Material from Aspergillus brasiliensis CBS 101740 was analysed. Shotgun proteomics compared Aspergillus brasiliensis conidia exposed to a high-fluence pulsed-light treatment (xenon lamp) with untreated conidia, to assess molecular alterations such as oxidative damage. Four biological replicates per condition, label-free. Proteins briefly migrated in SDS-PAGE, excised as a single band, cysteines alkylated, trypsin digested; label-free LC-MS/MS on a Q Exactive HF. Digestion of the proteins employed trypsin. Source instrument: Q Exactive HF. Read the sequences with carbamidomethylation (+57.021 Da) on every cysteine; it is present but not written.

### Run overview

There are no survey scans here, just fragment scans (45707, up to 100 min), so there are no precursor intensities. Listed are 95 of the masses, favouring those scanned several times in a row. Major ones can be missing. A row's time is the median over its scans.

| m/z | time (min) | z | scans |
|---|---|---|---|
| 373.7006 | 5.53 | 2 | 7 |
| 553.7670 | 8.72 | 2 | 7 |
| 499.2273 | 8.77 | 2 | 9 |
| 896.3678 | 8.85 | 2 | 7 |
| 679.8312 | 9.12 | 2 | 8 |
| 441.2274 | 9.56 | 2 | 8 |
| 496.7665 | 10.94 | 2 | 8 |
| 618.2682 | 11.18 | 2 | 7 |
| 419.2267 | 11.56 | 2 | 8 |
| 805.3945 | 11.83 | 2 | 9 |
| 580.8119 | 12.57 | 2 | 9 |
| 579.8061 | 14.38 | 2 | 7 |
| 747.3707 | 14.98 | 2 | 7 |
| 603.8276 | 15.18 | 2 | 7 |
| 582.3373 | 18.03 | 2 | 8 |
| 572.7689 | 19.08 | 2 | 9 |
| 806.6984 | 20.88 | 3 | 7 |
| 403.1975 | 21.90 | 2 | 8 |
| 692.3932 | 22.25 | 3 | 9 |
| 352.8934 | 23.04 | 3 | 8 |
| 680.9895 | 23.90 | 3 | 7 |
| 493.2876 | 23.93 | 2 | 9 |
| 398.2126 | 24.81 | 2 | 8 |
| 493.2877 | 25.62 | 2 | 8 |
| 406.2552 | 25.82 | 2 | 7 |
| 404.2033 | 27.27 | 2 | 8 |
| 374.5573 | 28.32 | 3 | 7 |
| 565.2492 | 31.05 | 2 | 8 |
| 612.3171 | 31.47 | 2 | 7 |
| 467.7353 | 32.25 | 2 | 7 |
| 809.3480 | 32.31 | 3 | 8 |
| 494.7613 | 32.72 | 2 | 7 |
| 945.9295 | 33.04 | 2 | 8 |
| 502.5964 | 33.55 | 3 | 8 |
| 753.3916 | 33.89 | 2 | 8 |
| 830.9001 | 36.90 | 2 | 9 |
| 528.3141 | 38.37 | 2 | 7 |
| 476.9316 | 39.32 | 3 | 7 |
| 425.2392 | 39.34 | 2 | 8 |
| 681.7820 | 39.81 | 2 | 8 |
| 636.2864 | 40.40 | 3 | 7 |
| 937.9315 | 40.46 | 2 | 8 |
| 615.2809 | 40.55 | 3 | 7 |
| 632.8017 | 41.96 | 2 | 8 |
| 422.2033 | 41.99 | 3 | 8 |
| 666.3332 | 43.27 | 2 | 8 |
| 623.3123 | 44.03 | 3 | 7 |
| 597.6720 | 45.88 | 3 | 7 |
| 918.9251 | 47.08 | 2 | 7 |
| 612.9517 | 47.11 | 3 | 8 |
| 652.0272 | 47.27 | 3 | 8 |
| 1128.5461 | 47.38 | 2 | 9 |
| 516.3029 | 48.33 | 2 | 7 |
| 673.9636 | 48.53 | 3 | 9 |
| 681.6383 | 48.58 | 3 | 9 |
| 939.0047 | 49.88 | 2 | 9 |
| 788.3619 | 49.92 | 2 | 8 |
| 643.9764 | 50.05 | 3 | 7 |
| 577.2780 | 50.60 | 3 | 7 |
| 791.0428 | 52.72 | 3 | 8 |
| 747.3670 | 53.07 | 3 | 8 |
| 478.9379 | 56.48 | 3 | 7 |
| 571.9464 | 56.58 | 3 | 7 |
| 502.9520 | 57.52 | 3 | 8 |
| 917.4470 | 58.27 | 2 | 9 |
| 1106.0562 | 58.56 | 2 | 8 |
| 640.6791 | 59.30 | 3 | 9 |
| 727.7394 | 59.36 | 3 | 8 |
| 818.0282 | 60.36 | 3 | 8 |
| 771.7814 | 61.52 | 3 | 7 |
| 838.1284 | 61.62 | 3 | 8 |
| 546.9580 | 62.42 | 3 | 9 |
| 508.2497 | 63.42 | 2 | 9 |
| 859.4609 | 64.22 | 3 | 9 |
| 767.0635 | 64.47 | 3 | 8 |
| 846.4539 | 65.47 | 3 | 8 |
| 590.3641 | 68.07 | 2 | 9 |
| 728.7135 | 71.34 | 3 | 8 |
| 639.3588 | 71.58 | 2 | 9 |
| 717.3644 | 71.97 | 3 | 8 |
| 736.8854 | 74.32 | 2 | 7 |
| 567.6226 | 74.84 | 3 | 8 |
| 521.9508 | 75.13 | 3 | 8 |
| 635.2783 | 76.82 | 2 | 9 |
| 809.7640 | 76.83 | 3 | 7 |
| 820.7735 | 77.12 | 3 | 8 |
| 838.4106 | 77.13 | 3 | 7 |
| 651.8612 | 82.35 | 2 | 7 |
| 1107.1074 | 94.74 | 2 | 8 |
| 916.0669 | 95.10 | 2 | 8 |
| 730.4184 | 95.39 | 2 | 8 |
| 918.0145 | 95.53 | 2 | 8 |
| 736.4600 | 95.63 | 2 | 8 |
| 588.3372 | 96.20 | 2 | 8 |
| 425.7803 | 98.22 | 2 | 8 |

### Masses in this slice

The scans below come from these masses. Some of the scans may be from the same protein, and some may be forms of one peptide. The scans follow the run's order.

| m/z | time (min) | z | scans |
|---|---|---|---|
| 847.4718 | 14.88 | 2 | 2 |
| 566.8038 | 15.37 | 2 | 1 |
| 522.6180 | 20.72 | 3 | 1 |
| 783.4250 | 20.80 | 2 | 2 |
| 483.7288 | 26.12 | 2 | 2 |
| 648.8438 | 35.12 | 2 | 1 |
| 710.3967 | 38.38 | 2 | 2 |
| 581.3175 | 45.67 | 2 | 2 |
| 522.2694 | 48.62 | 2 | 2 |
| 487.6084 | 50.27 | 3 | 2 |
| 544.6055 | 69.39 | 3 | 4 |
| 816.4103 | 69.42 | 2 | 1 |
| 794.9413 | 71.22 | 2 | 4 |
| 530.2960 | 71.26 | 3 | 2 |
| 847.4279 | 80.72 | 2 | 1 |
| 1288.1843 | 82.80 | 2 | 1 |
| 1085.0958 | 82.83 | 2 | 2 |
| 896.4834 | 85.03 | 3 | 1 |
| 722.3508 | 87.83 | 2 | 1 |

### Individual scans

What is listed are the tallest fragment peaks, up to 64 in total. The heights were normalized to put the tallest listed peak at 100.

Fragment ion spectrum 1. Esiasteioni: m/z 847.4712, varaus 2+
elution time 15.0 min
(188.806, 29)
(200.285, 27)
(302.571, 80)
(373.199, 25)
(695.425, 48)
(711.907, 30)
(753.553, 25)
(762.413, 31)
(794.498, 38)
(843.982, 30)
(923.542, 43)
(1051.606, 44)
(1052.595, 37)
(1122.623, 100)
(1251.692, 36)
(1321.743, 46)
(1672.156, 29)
Peptide matches:
1. VATTAQAQEVHAAIRK (99%)
Protein: Triosephosphate isomerase (ASPBRDRAFT_165916, A0A1L9UZR2)
Assigned peaks:
1122.623 → y10
695.425 → y6
1321.743 → y12
1051.606 → y9
923.542 → y8
794.498 → y7
762.413 → y14(2+)
711.907 → y13(2+)

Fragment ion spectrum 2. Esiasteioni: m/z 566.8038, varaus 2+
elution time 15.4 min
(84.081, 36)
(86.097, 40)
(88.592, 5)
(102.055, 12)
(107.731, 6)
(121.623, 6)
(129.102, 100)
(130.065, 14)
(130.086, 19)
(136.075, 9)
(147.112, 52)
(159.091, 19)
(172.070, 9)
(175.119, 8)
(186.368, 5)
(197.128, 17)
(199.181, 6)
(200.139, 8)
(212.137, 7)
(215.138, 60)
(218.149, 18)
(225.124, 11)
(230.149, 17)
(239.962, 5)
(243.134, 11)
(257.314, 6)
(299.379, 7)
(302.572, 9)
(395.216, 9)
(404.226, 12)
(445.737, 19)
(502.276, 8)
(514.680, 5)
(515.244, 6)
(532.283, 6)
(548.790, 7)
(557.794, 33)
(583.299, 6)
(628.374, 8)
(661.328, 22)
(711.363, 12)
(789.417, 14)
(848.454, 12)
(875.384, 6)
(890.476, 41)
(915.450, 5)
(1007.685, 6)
Peptide matches:
1. ELTKEQWAK (99%)
Protein: Triosephosphate isomerase (ASPBRDRAFT_165916, A0A1L9UZR2)
Assigned peaks:
129.102 → y1-H2O
215.138 → a2
147.112 → y1
890.476 → y7
86.097 → imm L/I
84.081 → imm K-NH3
557.794 → prec-H2O(2+)
661.328 → y5
445.737 → y7(2+)
130.086 → y1-NH3
159.091 → imm W
218.149 → y2
230.149 → int. TK
789.417 → y6
102.055 → a1
404.226 → y3
711.363 → b6-H2O
225.124 → b2-H2O
243.134 → b2
395.216 → y6(2+)
502.276 → y8(2+)
200.139 → y2-H2O
212.137 → int. TK-H2O
532.283 → y4
583.299 → b5-H2O
915.450 → b7

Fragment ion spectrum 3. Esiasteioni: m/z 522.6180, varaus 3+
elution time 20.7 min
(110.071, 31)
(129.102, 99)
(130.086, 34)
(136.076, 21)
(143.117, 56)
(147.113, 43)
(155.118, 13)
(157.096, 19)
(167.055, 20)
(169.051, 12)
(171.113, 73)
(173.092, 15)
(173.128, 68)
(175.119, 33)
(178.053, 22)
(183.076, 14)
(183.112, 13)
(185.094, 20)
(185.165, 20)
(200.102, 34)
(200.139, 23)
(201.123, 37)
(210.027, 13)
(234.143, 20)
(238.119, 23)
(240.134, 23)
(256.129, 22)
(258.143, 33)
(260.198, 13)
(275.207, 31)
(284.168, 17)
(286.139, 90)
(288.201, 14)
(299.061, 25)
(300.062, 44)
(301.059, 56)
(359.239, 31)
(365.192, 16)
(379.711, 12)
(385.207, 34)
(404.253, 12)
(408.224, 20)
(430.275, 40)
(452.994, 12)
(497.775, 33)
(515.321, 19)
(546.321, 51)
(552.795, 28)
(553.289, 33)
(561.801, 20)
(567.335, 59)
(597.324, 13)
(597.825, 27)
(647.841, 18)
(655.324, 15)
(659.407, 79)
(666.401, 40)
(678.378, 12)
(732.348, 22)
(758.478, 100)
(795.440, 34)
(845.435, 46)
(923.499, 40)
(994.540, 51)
Compared with scan 1, this peptide measures about 128.10 Da lighter. Shifted by that mass: scan 1's y6 to 567.335 (y5 here), y7 to 666.401 (y6 here), y8 to 795.440 (y7 here), y9 to 923.499 (y8 here), y10 to 994.540 (y9 here).
Peptide matches:
1. VATTAQAQEVHAAIR (99%)
Protein: Triosephosphate isomerase (ASPBRDRAFT_165916, A0A1L9UZR2)
Assigned peaks:
171.113 → b2
567.335 → y5
143.117 → a2
994.540 → y9
666.401 → y6
430.275 → y4
923.499 → y8
795.440 → y7
497.775 → y9(2+)
553.289 → y10-NH3(2+)
175.119 → y1
110.071 → imm H
359.239 → y3
552.795 → y10-H2O(2+)
561.801 → y10(2+)
647.841 → y12(2+)
284.168 → y5(2+)
288.201 → y2
597.324 → y11(2+)

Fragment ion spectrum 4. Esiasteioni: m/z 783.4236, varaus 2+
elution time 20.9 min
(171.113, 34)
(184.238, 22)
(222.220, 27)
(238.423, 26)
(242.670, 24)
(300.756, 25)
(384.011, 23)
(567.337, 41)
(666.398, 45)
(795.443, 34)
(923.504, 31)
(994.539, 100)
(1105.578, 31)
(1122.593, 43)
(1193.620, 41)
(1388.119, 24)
Same neutral mass as scan 3, in a different charge state and at about the same time. Shared peaks include scan 3's b2, y5, y6, y7, y8 and y9.
Peptide matches:
1. VATTAQAQEVHAAIR (99%)
Protein: Triosephosphate isomerase (ASPBRDRAFT_165916, A0A1L9UZR2)
Assigned peaks:
994.539 → y9
666.398 → y6
1122.593 → y10
567.337 → y5
1193.620 → y11
171.113 → b2
795.443 → y7
923.504 → y8
1105.578 → y10-NH3

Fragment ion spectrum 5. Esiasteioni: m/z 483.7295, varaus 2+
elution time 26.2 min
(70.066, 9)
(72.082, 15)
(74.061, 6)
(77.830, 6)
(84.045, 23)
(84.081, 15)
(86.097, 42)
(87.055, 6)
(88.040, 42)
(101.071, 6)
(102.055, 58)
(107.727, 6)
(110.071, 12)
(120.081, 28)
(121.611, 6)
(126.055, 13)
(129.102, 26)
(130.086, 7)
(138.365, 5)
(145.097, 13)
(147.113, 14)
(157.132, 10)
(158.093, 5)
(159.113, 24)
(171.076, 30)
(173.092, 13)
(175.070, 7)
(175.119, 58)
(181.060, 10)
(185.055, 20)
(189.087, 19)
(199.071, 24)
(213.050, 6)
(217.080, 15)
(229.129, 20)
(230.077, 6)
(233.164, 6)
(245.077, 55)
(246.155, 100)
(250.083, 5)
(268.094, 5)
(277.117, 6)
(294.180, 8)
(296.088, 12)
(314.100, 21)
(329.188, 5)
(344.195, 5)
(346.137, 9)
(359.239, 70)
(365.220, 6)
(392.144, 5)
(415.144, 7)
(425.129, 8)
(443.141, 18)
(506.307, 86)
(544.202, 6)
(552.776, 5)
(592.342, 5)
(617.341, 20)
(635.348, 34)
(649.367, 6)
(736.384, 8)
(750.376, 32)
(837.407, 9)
Peptide matches:
1. ESDEFIAR (99%)
Protein: Triosephosphate isomerase (ASPBRDRAFT_165916, A0A1L9UZR2)
Assigned peaks:
246.155 → y2
506.307 → y4
359.239 → y3
175.119 → y1
102.055 → a1
245.077 → int. DE
88.040 → imm D
86.097 → imm L/I
635.348 → y5
750.376 → y6
120.081 → imm F
199.071 → b2-H2O
84.045 → imm E-H2O
314.100 → b3-H2O
617.341 → y5-H2O
229.129 → y2-NH3
189.087 → a2
443.141 → b4-H2O
217.080 → b2
837.407 → y7
277.117 → int. EF
158.093 → y1-NH3
392.144 → int. DEF

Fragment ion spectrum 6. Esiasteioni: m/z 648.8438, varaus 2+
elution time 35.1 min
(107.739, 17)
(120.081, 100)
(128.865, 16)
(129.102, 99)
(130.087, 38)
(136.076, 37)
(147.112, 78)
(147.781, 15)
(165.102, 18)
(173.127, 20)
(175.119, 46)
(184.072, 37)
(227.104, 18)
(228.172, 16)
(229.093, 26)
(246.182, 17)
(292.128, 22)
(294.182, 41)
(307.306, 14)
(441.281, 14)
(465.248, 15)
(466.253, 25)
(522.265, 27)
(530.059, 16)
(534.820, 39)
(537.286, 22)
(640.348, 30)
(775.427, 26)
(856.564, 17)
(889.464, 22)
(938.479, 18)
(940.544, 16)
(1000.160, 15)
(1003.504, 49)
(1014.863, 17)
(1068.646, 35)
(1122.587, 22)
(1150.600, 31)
Peptide matches:
1. PRQFFVGGNFK (70%)
Protein: Triosephosphate isomerase (ASPBRDRAFT_165916, A0A1L9UZR2), if the peptide is right
Assigned peaks:
120.081 → imm F
129.102 → y1-H2O
147.112 → y1
1003.504 → b9
294.182 → y2
130.087 → y1-NH3
1150.600 → b10
522.265 → y5
229.093 → int. GGN
775.427 → b6
1122.587 → a10
889.464 → b8
465.248 → y4

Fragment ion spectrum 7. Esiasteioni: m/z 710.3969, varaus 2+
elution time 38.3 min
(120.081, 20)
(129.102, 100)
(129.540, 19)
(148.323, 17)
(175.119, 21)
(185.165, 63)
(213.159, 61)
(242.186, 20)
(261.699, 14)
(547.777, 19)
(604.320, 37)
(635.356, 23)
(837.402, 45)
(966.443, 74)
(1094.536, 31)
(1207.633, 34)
Compared with scan 5, this peptide measures about 453.33 Da heavier. The peaks in common include scan 5's y1, y5 and y7.
Peptide matches:
1. VILKESDEFIAR (99%)
Protein: Triosephosphate isomerase (ASPBRDRAFT_165916, A0A1L9UZR2)
Assigned peaks:
966.443 → y8
185.165 → a2
213.159 → b2
837.402 → y7
604.320 → y10(2+)
1207.633 → y10
1094.536 → y9
635.356 → y5
175.119 → y1
242.186 → int. LK
120.081 → imm F
547.777 → y9(2+)

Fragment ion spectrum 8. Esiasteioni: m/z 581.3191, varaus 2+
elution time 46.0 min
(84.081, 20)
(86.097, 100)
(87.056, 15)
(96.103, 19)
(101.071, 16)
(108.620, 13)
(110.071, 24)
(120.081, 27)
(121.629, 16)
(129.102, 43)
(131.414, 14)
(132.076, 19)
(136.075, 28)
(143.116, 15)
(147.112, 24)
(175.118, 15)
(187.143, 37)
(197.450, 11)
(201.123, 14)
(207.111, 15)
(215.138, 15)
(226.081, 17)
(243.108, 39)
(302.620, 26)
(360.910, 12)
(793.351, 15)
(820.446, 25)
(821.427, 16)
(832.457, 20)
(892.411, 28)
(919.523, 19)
Peptide matches: unknown

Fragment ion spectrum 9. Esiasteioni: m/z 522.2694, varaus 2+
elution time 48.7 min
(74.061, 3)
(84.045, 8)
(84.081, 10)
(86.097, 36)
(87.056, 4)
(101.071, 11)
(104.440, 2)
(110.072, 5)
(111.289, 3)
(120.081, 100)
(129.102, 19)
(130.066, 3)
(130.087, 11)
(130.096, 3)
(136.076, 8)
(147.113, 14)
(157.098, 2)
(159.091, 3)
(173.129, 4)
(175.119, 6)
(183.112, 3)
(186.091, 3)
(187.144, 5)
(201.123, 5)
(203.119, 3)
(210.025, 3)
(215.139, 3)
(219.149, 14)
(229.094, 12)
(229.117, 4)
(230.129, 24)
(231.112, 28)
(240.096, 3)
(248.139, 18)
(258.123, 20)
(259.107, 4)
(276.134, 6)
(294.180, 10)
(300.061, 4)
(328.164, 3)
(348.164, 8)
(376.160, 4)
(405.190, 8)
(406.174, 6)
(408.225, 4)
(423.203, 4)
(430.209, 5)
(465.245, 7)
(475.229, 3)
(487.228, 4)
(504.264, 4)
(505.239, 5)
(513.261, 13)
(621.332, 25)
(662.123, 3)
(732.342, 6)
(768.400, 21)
Peptide matches:
1. QFFVGGNFK (99%)
Protein: Triosephosphate isomerase (ASPBRDRAFT_165916, A0A1L9UZR2)
Assigned peaks:
120.081 → imm F
621.332 → y6
768.400 → y7
258.123 → b2-H2O
129.102 → y1-H2O
248.139 → a2
147.113 → y1
513.261 → prec-H2O(2+)
229.094 → int. GGN
130.087 → y1-NH3
101.071 → a1
294.180 → y2
84.081 → imm K-NH3
84.045 → imm Q-NH3
405.190 → b3-H2O
465.245 → y4
732.342 → b7-H2O
406.174 → b3-NH3
276.134 → b2
505.239 → b4-NH3
259.107 → b2-NH3
504.264 → b4-H2O
87.056 → imm N
376.160 → int. GGNF
408.225 → y3
423.203 → b3
328.164 → int. VGGN
157.098 → int. VG

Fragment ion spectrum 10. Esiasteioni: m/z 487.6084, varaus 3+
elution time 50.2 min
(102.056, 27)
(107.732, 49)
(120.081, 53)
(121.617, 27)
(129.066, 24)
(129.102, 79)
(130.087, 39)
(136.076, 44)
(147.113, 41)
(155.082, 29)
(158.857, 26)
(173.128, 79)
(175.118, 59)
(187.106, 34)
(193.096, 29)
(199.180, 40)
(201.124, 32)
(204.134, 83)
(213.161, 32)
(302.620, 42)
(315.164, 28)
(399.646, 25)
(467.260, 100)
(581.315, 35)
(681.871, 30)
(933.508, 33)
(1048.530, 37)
Peptide matches:
1. VSIIDSRPLFEGK (99%)
Protein: Translation initiation factor eIF2B subunit delta (ASPBRDRAFT_115105, A0A1L9V087)
Assigned peaks:
467.260 → y8(2+)
204.134 → y2
129.102 → y1-H2O
173.128 → int. SI-CO
120.081 → imm F
147.113 → y1
130.087 → y1-NH3
1048.530 → y9
581.315 → y10(2+)
187.106 → b2
933.508 → y8
201.124 → int. SI
315.164 → y3-H2O
102.056 → imm E

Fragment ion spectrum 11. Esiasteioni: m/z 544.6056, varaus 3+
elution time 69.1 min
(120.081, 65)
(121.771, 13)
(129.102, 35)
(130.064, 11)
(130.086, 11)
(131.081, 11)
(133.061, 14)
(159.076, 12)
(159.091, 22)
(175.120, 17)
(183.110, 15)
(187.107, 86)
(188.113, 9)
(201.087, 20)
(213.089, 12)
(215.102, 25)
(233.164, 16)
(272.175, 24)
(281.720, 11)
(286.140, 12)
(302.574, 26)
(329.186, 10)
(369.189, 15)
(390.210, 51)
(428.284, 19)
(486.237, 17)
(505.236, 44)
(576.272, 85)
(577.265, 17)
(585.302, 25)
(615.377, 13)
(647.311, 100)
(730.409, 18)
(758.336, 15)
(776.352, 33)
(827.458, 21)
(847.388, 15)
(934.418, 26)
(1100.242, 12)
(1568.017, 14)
Peptide matches:
1. WLVDAISAEAADNTR (99%)
Protein: Triosephosphate isomerase (ASPBRDRAFT_165916, A0A1L9UZR2)
Assigned peaks:
647.311 → y6
187.107 → int. VD-CO
576.272 → y5
390.210 → y3
505.236 → y4
776.352 → y7
934.418 → y9
215.102 → int. VD
585.302 → b5
272.175 → a2
159.091 → imm W
201.087 → int. AE
175.120 → y1
847.388 → y8
758.336 → y7-H2O
159.076 → int. SA
286.140 → int. VDA
131.081 → int. SA-CO

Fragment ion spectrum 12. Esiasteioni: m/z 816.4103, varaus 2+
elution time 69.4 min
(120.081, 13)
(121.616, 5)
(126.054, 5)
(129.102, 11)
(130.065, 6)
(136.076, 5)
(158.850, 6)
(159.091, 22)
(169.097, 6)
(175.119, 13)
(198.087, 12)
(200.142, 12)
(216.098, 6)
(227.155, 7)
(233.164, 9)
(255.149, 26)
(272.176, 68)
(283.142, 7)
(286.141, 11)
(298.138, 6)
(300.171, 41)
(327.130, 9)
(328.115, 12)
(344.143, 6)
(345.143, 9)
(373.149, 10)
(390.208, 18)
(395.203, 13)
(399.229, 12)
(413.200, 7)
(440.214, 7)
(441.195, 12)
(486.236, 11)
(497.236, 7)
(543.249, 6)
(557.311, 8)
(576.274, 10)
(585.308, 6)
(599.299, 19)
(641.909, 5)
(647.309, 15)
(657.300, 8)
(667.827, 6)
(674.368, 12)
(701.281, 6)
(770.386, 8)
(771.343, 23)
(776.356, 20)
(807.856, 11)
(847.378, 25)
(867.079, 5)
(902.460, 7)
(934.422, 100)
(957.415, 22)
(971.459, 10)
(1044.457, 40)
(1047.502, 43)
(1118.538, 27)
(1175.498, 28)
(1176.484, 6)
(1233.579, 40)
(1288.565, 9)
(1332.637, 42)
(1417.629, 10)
Same neutral mass as scan 11, in a different charge state and at about the same time. The peaks in common include scan 11's b5, y1, y3, y5, y6, y7, y8 and y9.
Peptide matches:
1. WLVDAISAEAADNTR (90%)
Protein: Triosephosphate isomerase (ASPBRDRAFT_165916, A0A1L9UZR2)
Assigned peaks:
934.422 → y9
272.176 → a2
1047.502 → y10
1332.637 → y13
300.171 → b2
1233.579 → y12
1118.538 → y11
847.378 → y8
159.091 → imm W
776.356 → y7
390.208 → y3
647.309 → y6
175.119 → y1
198.087 → int. NT-H2O
286.141 → int. VDA
576.274 → y5
557.311 → a5
585.308 → b5
216.098 → int. NT

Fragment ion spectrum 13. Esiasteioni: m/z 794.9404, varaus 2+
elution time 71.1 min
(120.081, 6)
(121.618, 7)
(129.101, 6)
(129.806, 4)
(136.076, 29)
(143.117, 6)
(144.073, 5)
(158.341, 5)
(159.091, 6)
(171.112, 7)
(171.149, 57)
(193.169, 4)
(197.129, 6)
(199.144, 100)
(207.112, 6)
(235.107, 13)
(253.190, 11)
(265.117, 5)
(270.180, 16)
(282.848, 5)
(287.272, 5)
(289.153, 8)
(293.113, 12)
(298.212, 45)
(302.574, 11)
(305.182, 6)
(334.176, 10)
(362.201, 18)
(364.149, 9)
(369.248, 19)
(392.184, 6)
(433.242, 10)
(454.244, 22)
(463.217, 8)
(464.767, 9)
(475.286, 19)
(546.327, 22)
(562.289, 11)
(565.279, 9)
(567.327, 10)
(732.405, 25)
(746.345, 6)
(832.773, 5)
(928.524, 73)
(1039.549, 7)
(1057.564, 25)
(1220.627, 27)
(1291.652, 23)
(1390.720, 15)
Peptide matches:
1. VVVAYEPVWAIGTGK (99%)
Protein: Triosephosphate isomerase (ASPBRDRAFT_165916, A0A1L9UZR2)
Assigned peaks:
199.144 → b2
928.524 → y9
171.149 → a2
298.212 → b3
136.076 → imm Y
1220.627 → y11
1057.564 → y10
732.405 → y7
1291.652 → y12
546.327 → y6
454.244 → int. PVWA
475.286 → y5
369.248 → b4
362.201 → y4
270.180 → int. VVA
1390.720 → y13
235.107 → int. AY
293.113 → int. YE
433.242 → int. VVAY
567.327 → int. PVWAI
334.176 → int. VAY
364.149 → int. AYE
464.767 → y9(2+)
463.217 → int. VAYE
171.112 → int. VA
1039.549 → y10-H2O
197.129 → int. PV
305.182 → y3
129.101 → y1-H2O
143.117 → int. VA-CO
159.091 → imm W
207.112 → int. AY-CO
265.117 → int. YE-CO

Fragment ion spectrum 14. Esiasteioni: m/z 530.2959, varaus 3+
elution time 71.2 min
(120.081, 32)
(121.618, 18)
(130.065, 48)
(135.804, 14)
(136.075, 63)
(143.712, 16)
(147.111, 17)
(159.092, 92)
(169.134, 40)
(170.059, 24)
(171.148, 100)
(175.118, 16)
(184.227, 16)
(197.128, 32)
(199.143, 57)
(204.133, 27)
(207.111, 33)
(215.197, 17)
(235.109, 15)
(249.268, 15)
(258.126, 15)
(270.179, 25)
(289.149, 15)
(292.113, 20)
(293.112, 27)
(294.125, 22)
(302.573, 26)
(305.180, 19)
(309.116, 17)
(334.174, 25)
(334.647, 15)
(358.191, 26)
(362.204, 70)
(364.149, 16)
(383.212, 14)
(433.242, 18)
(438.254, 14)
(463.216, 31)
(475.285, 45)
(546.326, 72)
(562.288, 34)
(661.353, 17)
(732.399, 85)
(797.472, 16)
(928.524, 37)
Same neutral mass as scan 13, at another charge and at about the same time. The peaks in common include scan 13's b2, y3, y4, y5, y6, y7 and y9.
Peptide matches:
1. VVVAYEPVWAIGTGK (99%)
Protein: Triosephosphate isomerase (ASPBRDRAFT_165916, A0A1L9UZR2)
Assigned peaks:
171.148 → a2
159.092 → imm W
732.399 → y7
546.326 → y6
362.204 → y4
136.075 → imm Y
199.143 → b2
475.285 → y5
169.134 → int. PV-CO
928.524 → y9
207.111 → int. AY-CO
197.128 → int. PV
463.216 → int. VAYE
293.112 → int. YE
204.133 → y2
358.191 → y7-NH3(2+)
270.179 → int. VVA
334.174 → int. VAY
305.180 → y3
433.242 → int. VVAY
661.353 → b6
147.111 → y1
364.149 → int. AYE
235.109 → int. AY

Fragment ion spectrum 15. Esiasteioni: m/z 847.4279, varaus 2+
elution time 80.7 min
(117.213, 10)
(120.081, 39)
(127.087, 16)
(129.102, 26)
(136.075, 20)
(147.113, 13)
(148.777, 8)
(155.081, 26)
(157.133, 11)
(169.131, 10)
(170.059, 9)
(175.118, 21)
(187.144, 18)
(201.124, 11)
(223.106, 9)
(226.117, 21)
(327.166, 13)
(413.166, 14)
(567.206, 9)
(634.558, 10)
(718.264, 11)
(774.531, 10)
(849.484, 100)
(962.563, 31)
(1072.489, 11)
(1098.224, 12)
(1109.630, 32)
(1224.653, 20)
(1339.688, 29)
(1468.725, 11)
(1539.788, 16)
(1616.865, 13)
Peptide matches:
1. GPAEDDFLPTLSYLR (99%)
Protein: NAD-specific glutamate dehydrogenase (ASPBRDRAFT_51188, A0A1L9UUL6)
Assigned peaks:
849.484 → y7
120.081 → imm F
1109.630 → y9
962.563 → y8
1339.688 → y11
155.081 → b2
226.117 → b3
175.118 → y1
136.075 → imm Y
1224.653 → y10
127.087 → a2
413.166 → int. PAED
201.124 → int. LS
1468.725 → y12
567.206 → b6-H2O

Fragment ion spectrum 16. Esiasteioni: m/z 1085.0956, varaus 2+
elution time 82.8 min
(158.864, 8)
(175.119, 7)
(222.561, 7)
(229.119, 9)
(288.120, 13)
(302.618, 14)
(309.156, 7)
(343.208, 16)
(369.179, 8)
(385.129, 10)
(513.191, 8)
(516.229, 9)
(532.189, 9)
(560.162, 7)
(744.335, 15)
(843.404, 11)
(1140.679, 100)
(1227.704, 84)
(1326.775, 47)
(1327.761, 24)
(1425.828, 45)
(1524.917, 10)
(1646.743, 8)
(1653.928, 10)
Peptide matches:
1. LDESAEVVVSPPTLYLLPAR (90%)
Protein: Triosephosphate isomerase (ASPBRDRAFT_165916, A0A1L9UZR2)
Assigned peaks:
1140.679 → y10
1227.704 → y11
1326.775 → y12
1425.828 → y13
343.208 → y3
744.335 → b7
288.120 → int. ESA
843.404 → b8
1524.917 → y14
1653.928 → y15
516.229 → b5
229.119 → b2
175.119 → y1

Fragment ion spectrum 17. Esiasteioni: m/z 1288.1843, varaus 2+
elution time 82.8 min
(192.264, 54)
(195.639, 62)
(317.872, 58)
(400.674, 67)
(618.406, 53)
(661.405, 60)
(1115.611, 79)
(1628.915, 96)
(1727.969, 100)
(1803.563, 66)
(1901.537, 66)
Peptide matches:
1. EADVDGFLVGGASLKPAFVDIINAR via the M+1 peak (60%)
Protein: Triosephosphate isomerase (ASPBRDRAFT_165916, A0A1L9UZR2), if the peptide is right
Assigned peaks:
1727.969 → y17
1628.915 → y16
1115.611 → y10

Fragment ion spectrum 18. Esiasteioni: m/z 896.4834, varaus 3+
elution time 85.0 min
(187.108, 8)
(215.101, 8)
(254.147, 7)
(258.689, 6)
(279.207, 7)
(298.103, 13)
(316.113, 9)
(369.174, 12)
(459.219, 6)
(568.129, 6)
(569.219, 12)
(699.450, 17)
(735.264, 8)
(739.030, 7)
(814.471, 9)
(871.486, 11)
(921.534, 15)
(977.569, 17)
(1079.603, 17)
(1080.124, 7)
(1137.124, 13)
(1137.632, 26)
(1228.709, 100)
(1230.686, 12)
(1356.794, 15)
Peptide matches:
1. EADVDGFLVGGASLKPAFVDIINARL (90%)
Protein: Triosephosphate isomerase (ASPBRDRAFT_165916, A0A1L9UZR2)
Assigned peaks:
1228.709 → y11
1137.632 → y22(2+) isotope
977.569 → y19(2+)
699.450 → y6
1079.603 → y21(2+)
1356.794 → y12
1137.124 → y22(2+)
298.103 → b3-H2O
569.219 → b6-H2O
871.486 → y17(2+)
814.471 → y7
316.113 → b3
187.108 → int. DV-CO
215.101 → int. DV

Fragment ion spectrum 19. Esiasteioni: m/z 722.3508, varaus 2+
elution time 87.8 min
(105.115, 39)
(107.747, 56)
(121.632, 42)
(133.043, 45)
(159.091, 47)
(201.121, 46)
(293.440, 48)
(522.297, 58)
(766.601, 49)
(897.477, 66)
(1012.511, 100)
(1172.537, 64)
Peptide matches:
1. ASLCDFIDSFIR (90%)
Protein: Translation initiation factor eIF2B subunit delta (ASPBRDRAFT_115105, A0A1L9V087)
Assigned peaks:
1012.511 → y8
897.477 → y7
1172.537 → y9
522.297 → y4
133.043 → imm C(cam)

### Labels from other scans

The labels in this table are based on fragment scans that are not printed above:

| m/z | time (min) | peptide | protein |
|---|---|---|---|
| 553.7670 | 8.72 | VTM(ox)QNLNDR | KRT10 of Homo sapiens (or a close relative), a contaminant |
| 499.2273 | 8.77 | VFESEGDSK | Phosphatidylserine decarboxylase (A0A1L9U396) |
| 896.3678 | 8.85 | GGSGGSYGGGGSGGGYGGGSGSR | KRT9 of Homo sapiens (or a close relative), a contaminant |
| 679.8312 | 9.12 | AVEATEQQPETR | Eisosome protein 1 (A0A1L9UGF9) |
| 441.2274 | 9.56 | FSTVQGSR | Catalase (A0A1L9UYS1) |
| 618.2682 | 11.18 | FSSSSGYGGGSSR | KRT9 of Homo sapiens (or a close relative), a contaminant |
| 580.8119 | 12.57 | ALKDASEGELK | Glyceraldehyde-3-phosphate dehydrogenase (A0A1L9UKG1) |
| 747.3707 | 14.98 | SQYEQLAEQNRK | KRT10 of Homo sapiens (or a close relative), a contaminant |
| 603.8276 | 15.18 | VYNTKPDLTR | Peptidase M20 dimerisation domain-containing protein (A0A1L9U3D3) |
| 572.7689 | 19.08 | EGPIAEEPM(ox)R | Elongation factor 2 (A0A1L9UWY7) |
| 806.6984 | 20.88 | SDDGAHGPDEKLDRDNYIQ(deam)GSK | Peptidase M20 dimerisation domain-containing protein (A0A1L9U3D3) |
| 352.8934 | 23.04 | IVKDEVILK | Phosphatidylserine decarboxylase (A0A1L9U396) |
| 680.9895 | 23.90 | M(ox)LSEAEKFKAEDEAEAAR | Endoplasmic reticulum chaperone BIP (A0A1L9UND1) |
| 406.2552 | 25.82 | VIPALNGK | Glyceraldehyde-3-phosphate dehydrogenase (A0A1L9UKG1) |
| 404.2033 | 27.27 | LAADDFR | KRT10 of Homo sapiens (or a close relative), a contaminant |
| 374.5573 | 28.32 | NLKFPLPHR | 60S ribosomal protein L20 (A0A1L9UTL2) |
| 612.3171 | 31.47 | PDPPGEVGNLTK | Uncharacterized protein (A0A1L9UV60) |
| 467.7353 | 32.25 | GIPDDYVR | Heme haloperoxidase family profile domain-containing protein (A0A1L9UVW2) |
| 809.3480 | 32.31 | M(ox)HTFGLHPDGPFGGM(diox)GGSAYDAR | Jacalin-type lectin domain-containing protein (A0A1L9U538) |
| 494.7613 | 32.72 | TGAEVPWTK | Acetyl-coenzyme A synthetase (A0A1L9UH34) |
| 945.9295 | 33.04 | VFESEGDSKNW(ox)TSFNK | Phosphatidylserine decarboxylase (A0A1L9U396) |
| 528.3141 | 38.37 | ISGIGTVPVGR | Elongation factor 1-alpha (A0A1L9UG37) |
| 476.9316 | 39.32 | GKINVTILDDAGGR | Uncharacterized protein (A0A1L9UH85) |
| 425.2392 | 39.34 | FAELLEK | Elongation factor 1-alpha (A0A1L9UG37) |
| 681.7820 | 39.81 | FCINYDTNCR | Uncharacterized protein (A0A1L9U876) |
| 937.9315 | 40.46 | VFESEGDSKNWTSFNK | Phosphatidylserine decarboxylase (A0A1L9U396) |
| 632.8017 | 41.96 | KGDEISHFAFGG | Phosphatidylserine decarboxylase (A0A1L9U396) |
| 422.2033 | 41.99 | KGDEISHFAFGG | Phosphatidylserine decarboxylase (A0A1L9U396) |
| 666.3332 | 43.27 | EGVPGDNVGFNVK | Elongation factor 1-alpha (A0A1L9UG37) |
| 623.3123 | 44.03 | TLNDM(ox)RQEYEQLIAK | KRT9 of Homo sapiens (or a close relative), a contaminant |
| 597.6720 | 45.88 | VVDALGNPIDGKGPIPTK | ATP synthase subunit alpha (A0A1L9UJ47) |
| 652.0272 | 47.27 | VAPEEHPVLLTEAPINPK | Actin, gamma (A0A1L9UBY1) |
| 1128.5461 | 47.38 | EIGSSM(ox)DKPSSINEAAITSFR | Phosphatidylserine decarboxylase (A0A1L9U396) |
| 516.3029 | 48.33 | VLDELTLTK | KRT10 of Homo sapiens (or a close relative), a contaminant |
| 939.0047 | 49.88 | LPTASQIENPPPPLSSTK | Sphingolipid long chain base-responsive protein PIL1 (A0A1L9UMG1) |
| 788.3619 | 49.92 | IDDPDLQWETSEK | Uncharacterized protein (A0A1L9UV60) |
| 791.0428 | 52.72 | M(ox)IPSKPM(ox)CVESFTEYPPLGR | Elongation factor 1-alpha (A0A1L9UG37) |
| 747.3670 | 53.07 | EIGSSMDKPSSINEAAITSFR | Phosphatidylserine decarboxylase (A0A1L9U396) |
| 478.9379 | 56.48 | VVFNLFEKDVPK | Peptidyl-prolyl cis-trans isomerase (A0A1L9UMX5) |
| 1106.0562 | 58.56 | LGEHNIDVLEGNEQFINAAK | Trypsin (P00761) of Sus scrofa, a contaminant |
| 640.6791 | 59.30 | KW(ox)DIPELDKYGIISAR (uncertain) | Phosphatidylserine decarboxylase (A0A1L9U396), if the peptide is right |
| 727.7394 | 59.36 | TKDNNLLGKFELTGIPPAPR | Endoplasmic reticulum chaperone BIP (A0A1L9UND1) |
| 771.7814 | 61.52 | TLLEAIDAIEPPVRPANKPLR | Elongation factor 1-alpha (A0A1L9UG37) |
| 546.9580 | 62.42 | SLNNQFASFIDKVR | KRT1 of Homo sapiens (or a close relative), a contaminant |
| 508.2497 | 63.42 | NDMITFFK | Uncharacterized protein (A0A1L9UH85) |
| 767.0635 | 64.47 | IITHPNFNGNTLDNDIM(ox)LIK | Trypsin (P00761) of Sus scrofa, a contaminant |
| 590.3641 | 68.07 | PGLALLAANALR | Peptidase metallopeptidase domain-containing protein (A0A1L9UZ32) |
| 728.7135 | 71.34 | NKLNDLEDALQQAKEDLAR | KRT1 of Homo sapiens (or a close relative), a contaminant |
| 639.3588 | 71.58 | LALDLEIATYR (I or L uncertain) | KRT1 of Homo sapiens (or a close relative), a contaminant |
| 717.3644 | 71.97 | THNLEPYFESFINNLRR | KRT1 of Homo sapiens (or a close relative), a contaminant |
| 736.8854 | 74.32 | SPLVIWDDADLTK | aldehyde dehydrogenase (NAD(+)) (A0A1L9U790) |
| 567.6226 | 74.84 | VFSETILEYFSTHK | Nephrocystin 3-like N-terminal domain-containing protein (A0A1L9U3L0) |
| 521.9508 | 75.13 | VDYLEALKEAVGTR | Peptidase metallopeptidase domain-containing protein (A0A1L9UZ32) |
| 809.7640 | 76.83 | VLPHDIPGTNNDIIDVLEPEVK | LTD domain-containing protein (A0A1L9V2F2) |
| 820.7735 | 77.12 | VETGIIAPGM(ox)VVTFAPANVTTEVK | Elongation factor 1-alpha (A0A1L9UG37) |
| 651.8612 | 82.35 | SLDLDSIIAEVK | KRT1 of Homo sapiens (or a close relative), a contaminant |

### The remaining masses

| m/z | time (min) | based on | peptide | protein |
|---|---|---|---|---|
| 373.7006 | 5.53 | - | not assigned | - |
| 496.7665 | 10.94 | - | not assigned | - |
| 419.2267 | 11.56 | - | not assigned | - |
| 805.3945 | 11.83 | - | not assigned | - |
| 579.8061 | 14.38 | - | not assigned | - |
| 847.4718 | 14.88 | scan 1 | VATTAQAQEVHAAIRK | Triosephosphate isomerase (A0A1L9UZR2) |
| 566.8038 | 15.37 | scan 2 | ELTKEQWAK | Triosephosphate isomerase (A0A1L9UZR2) |
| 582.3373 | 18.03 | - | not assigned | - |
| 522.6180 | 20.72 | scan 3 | VATTAQAQEVHAAIR | Triosephosphate isomerase (A0A1L9UZR2) |
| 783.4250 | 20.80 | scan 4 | VATTAQAQEVHAAIR | Triosephosphate isomerase (A0A1L9UZR2) |
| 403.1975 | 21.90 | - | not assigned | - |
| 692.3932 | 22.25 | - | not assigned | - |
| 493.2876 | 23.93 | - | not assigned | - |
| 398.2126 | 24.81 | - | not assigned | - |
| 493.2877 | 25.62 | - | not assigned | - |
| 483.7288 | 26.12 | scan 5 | ESDEFIAR | Triosephosphate isomerase (A0A1L9UZR2) |
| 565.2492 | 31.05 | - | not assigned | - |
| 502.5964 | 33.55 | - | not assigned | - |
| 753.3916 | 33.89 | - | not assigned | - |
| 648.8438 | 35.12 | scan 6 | PRQFFVGGNFK (uncertain) | Triosephosphate isomerase (A0A1L9UZR2), if the peptide is right |
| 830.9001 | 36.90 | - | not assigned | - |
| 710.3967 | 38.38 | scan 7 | VILKESDEFIAR | Triosephosphate isomerase (A0A1L9UZR2) |
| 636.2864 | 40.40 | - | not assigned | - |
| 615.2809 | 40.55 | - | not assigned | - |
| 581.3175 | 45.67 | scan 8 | not assigned | - |
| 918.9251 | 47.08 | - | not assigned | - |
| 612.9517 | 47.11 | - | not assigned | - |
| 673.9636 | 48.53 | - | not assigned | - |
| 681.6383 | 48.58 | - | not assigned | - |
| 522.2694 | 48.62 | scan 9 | QFFVGGNFK | Triosephosphate isomerase (A0A1L9UZR2) |
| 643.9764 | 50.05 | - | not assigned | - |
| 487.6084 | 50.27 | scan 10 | VSIIDSRPLFEGK | Translation initiation factor eIF2B subunit delta (A0A1L9V087) |
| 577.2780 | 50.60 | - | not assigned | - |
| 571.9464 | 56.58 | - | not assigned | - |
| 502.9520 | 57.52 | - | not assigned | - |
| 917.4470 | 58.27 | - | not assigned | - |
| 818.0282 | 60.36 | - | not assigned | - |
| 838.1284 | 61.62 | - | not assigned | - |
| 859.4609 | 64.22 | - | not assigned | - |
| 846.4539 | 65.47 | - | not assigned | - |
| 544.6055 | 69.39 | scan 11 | WLVDAISAEAADNTR | Triosephosphate isomerase (A0A1L9UZR2) |
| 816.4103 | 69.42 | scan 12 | WLVDAISAEAADNTR | Triosephosphate isomerase (A0A1L9UZR2) |
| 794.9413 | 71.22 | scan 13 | VVVAYEPVWAIGTGK | Triosephosphate isomerase (A0A1L9UZR2) |
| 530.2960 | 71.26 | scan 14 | VVVAYEPVWAIGTGK | Triosephosphate isomerase (A0A1L9UZR2) |
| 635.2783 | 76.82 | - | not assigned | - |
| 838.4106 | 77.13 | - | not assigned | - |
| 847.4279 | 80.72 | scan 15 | GPAEDDFLPTLSYLR | NAD-specific glutamate dehydrogenase (A0A1L9UUL6) |
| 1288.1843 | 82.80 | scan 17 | EADVDGFLVGGASLKPAFVDIINAR via the M+1 peak (uncertain) | Triosephosphate isomerase (A0A1L9UZR2), if the peptide is right |
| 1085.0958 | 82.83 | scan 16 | LDESAEVVVSPPTLYLLPAR | Triosephosphate isomerase (A0A1L9UZR2) |
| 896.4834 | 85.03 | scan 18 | EADVDGFLVGGASLKPAFVDIINARL | Triosephosphate isomerase (A0A1L9UZR2) |
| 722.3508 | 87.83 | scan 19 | ASLCDFIDSFIR | Translation initiation factor eIF2B subunit delta (A0A1L9V087) |
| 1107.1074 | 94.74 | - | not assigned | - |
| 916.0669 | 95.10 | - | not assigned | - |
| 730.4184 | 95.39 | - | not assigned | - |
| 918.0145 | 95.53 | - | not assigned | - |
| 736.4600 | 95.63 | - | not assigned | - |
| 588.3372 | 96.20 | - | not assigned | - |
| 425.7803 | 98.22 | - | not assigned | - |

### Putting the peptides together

- Scans 1, 2, 3, 4, 5, 7, 9, 11, 12, 13, 14, 16 and 18: 10 peptides of Triosephosphate isomerase (ASPBRDRAFT_165916, A0A1L9UZR2). These scans cover residues 4-12, 32-51, 99-110, 152-206 and 224-249 of its 249 residues. Scans 6 and 17 may belong here too.
- Scans 10 and 19: 2 peptides of Translation initiation factor eIF2B subunit delta (ASPBRDRAFT_115105, A0A1L9V087). These scans cover residues 300-311 and 360-372 of its 565 residues.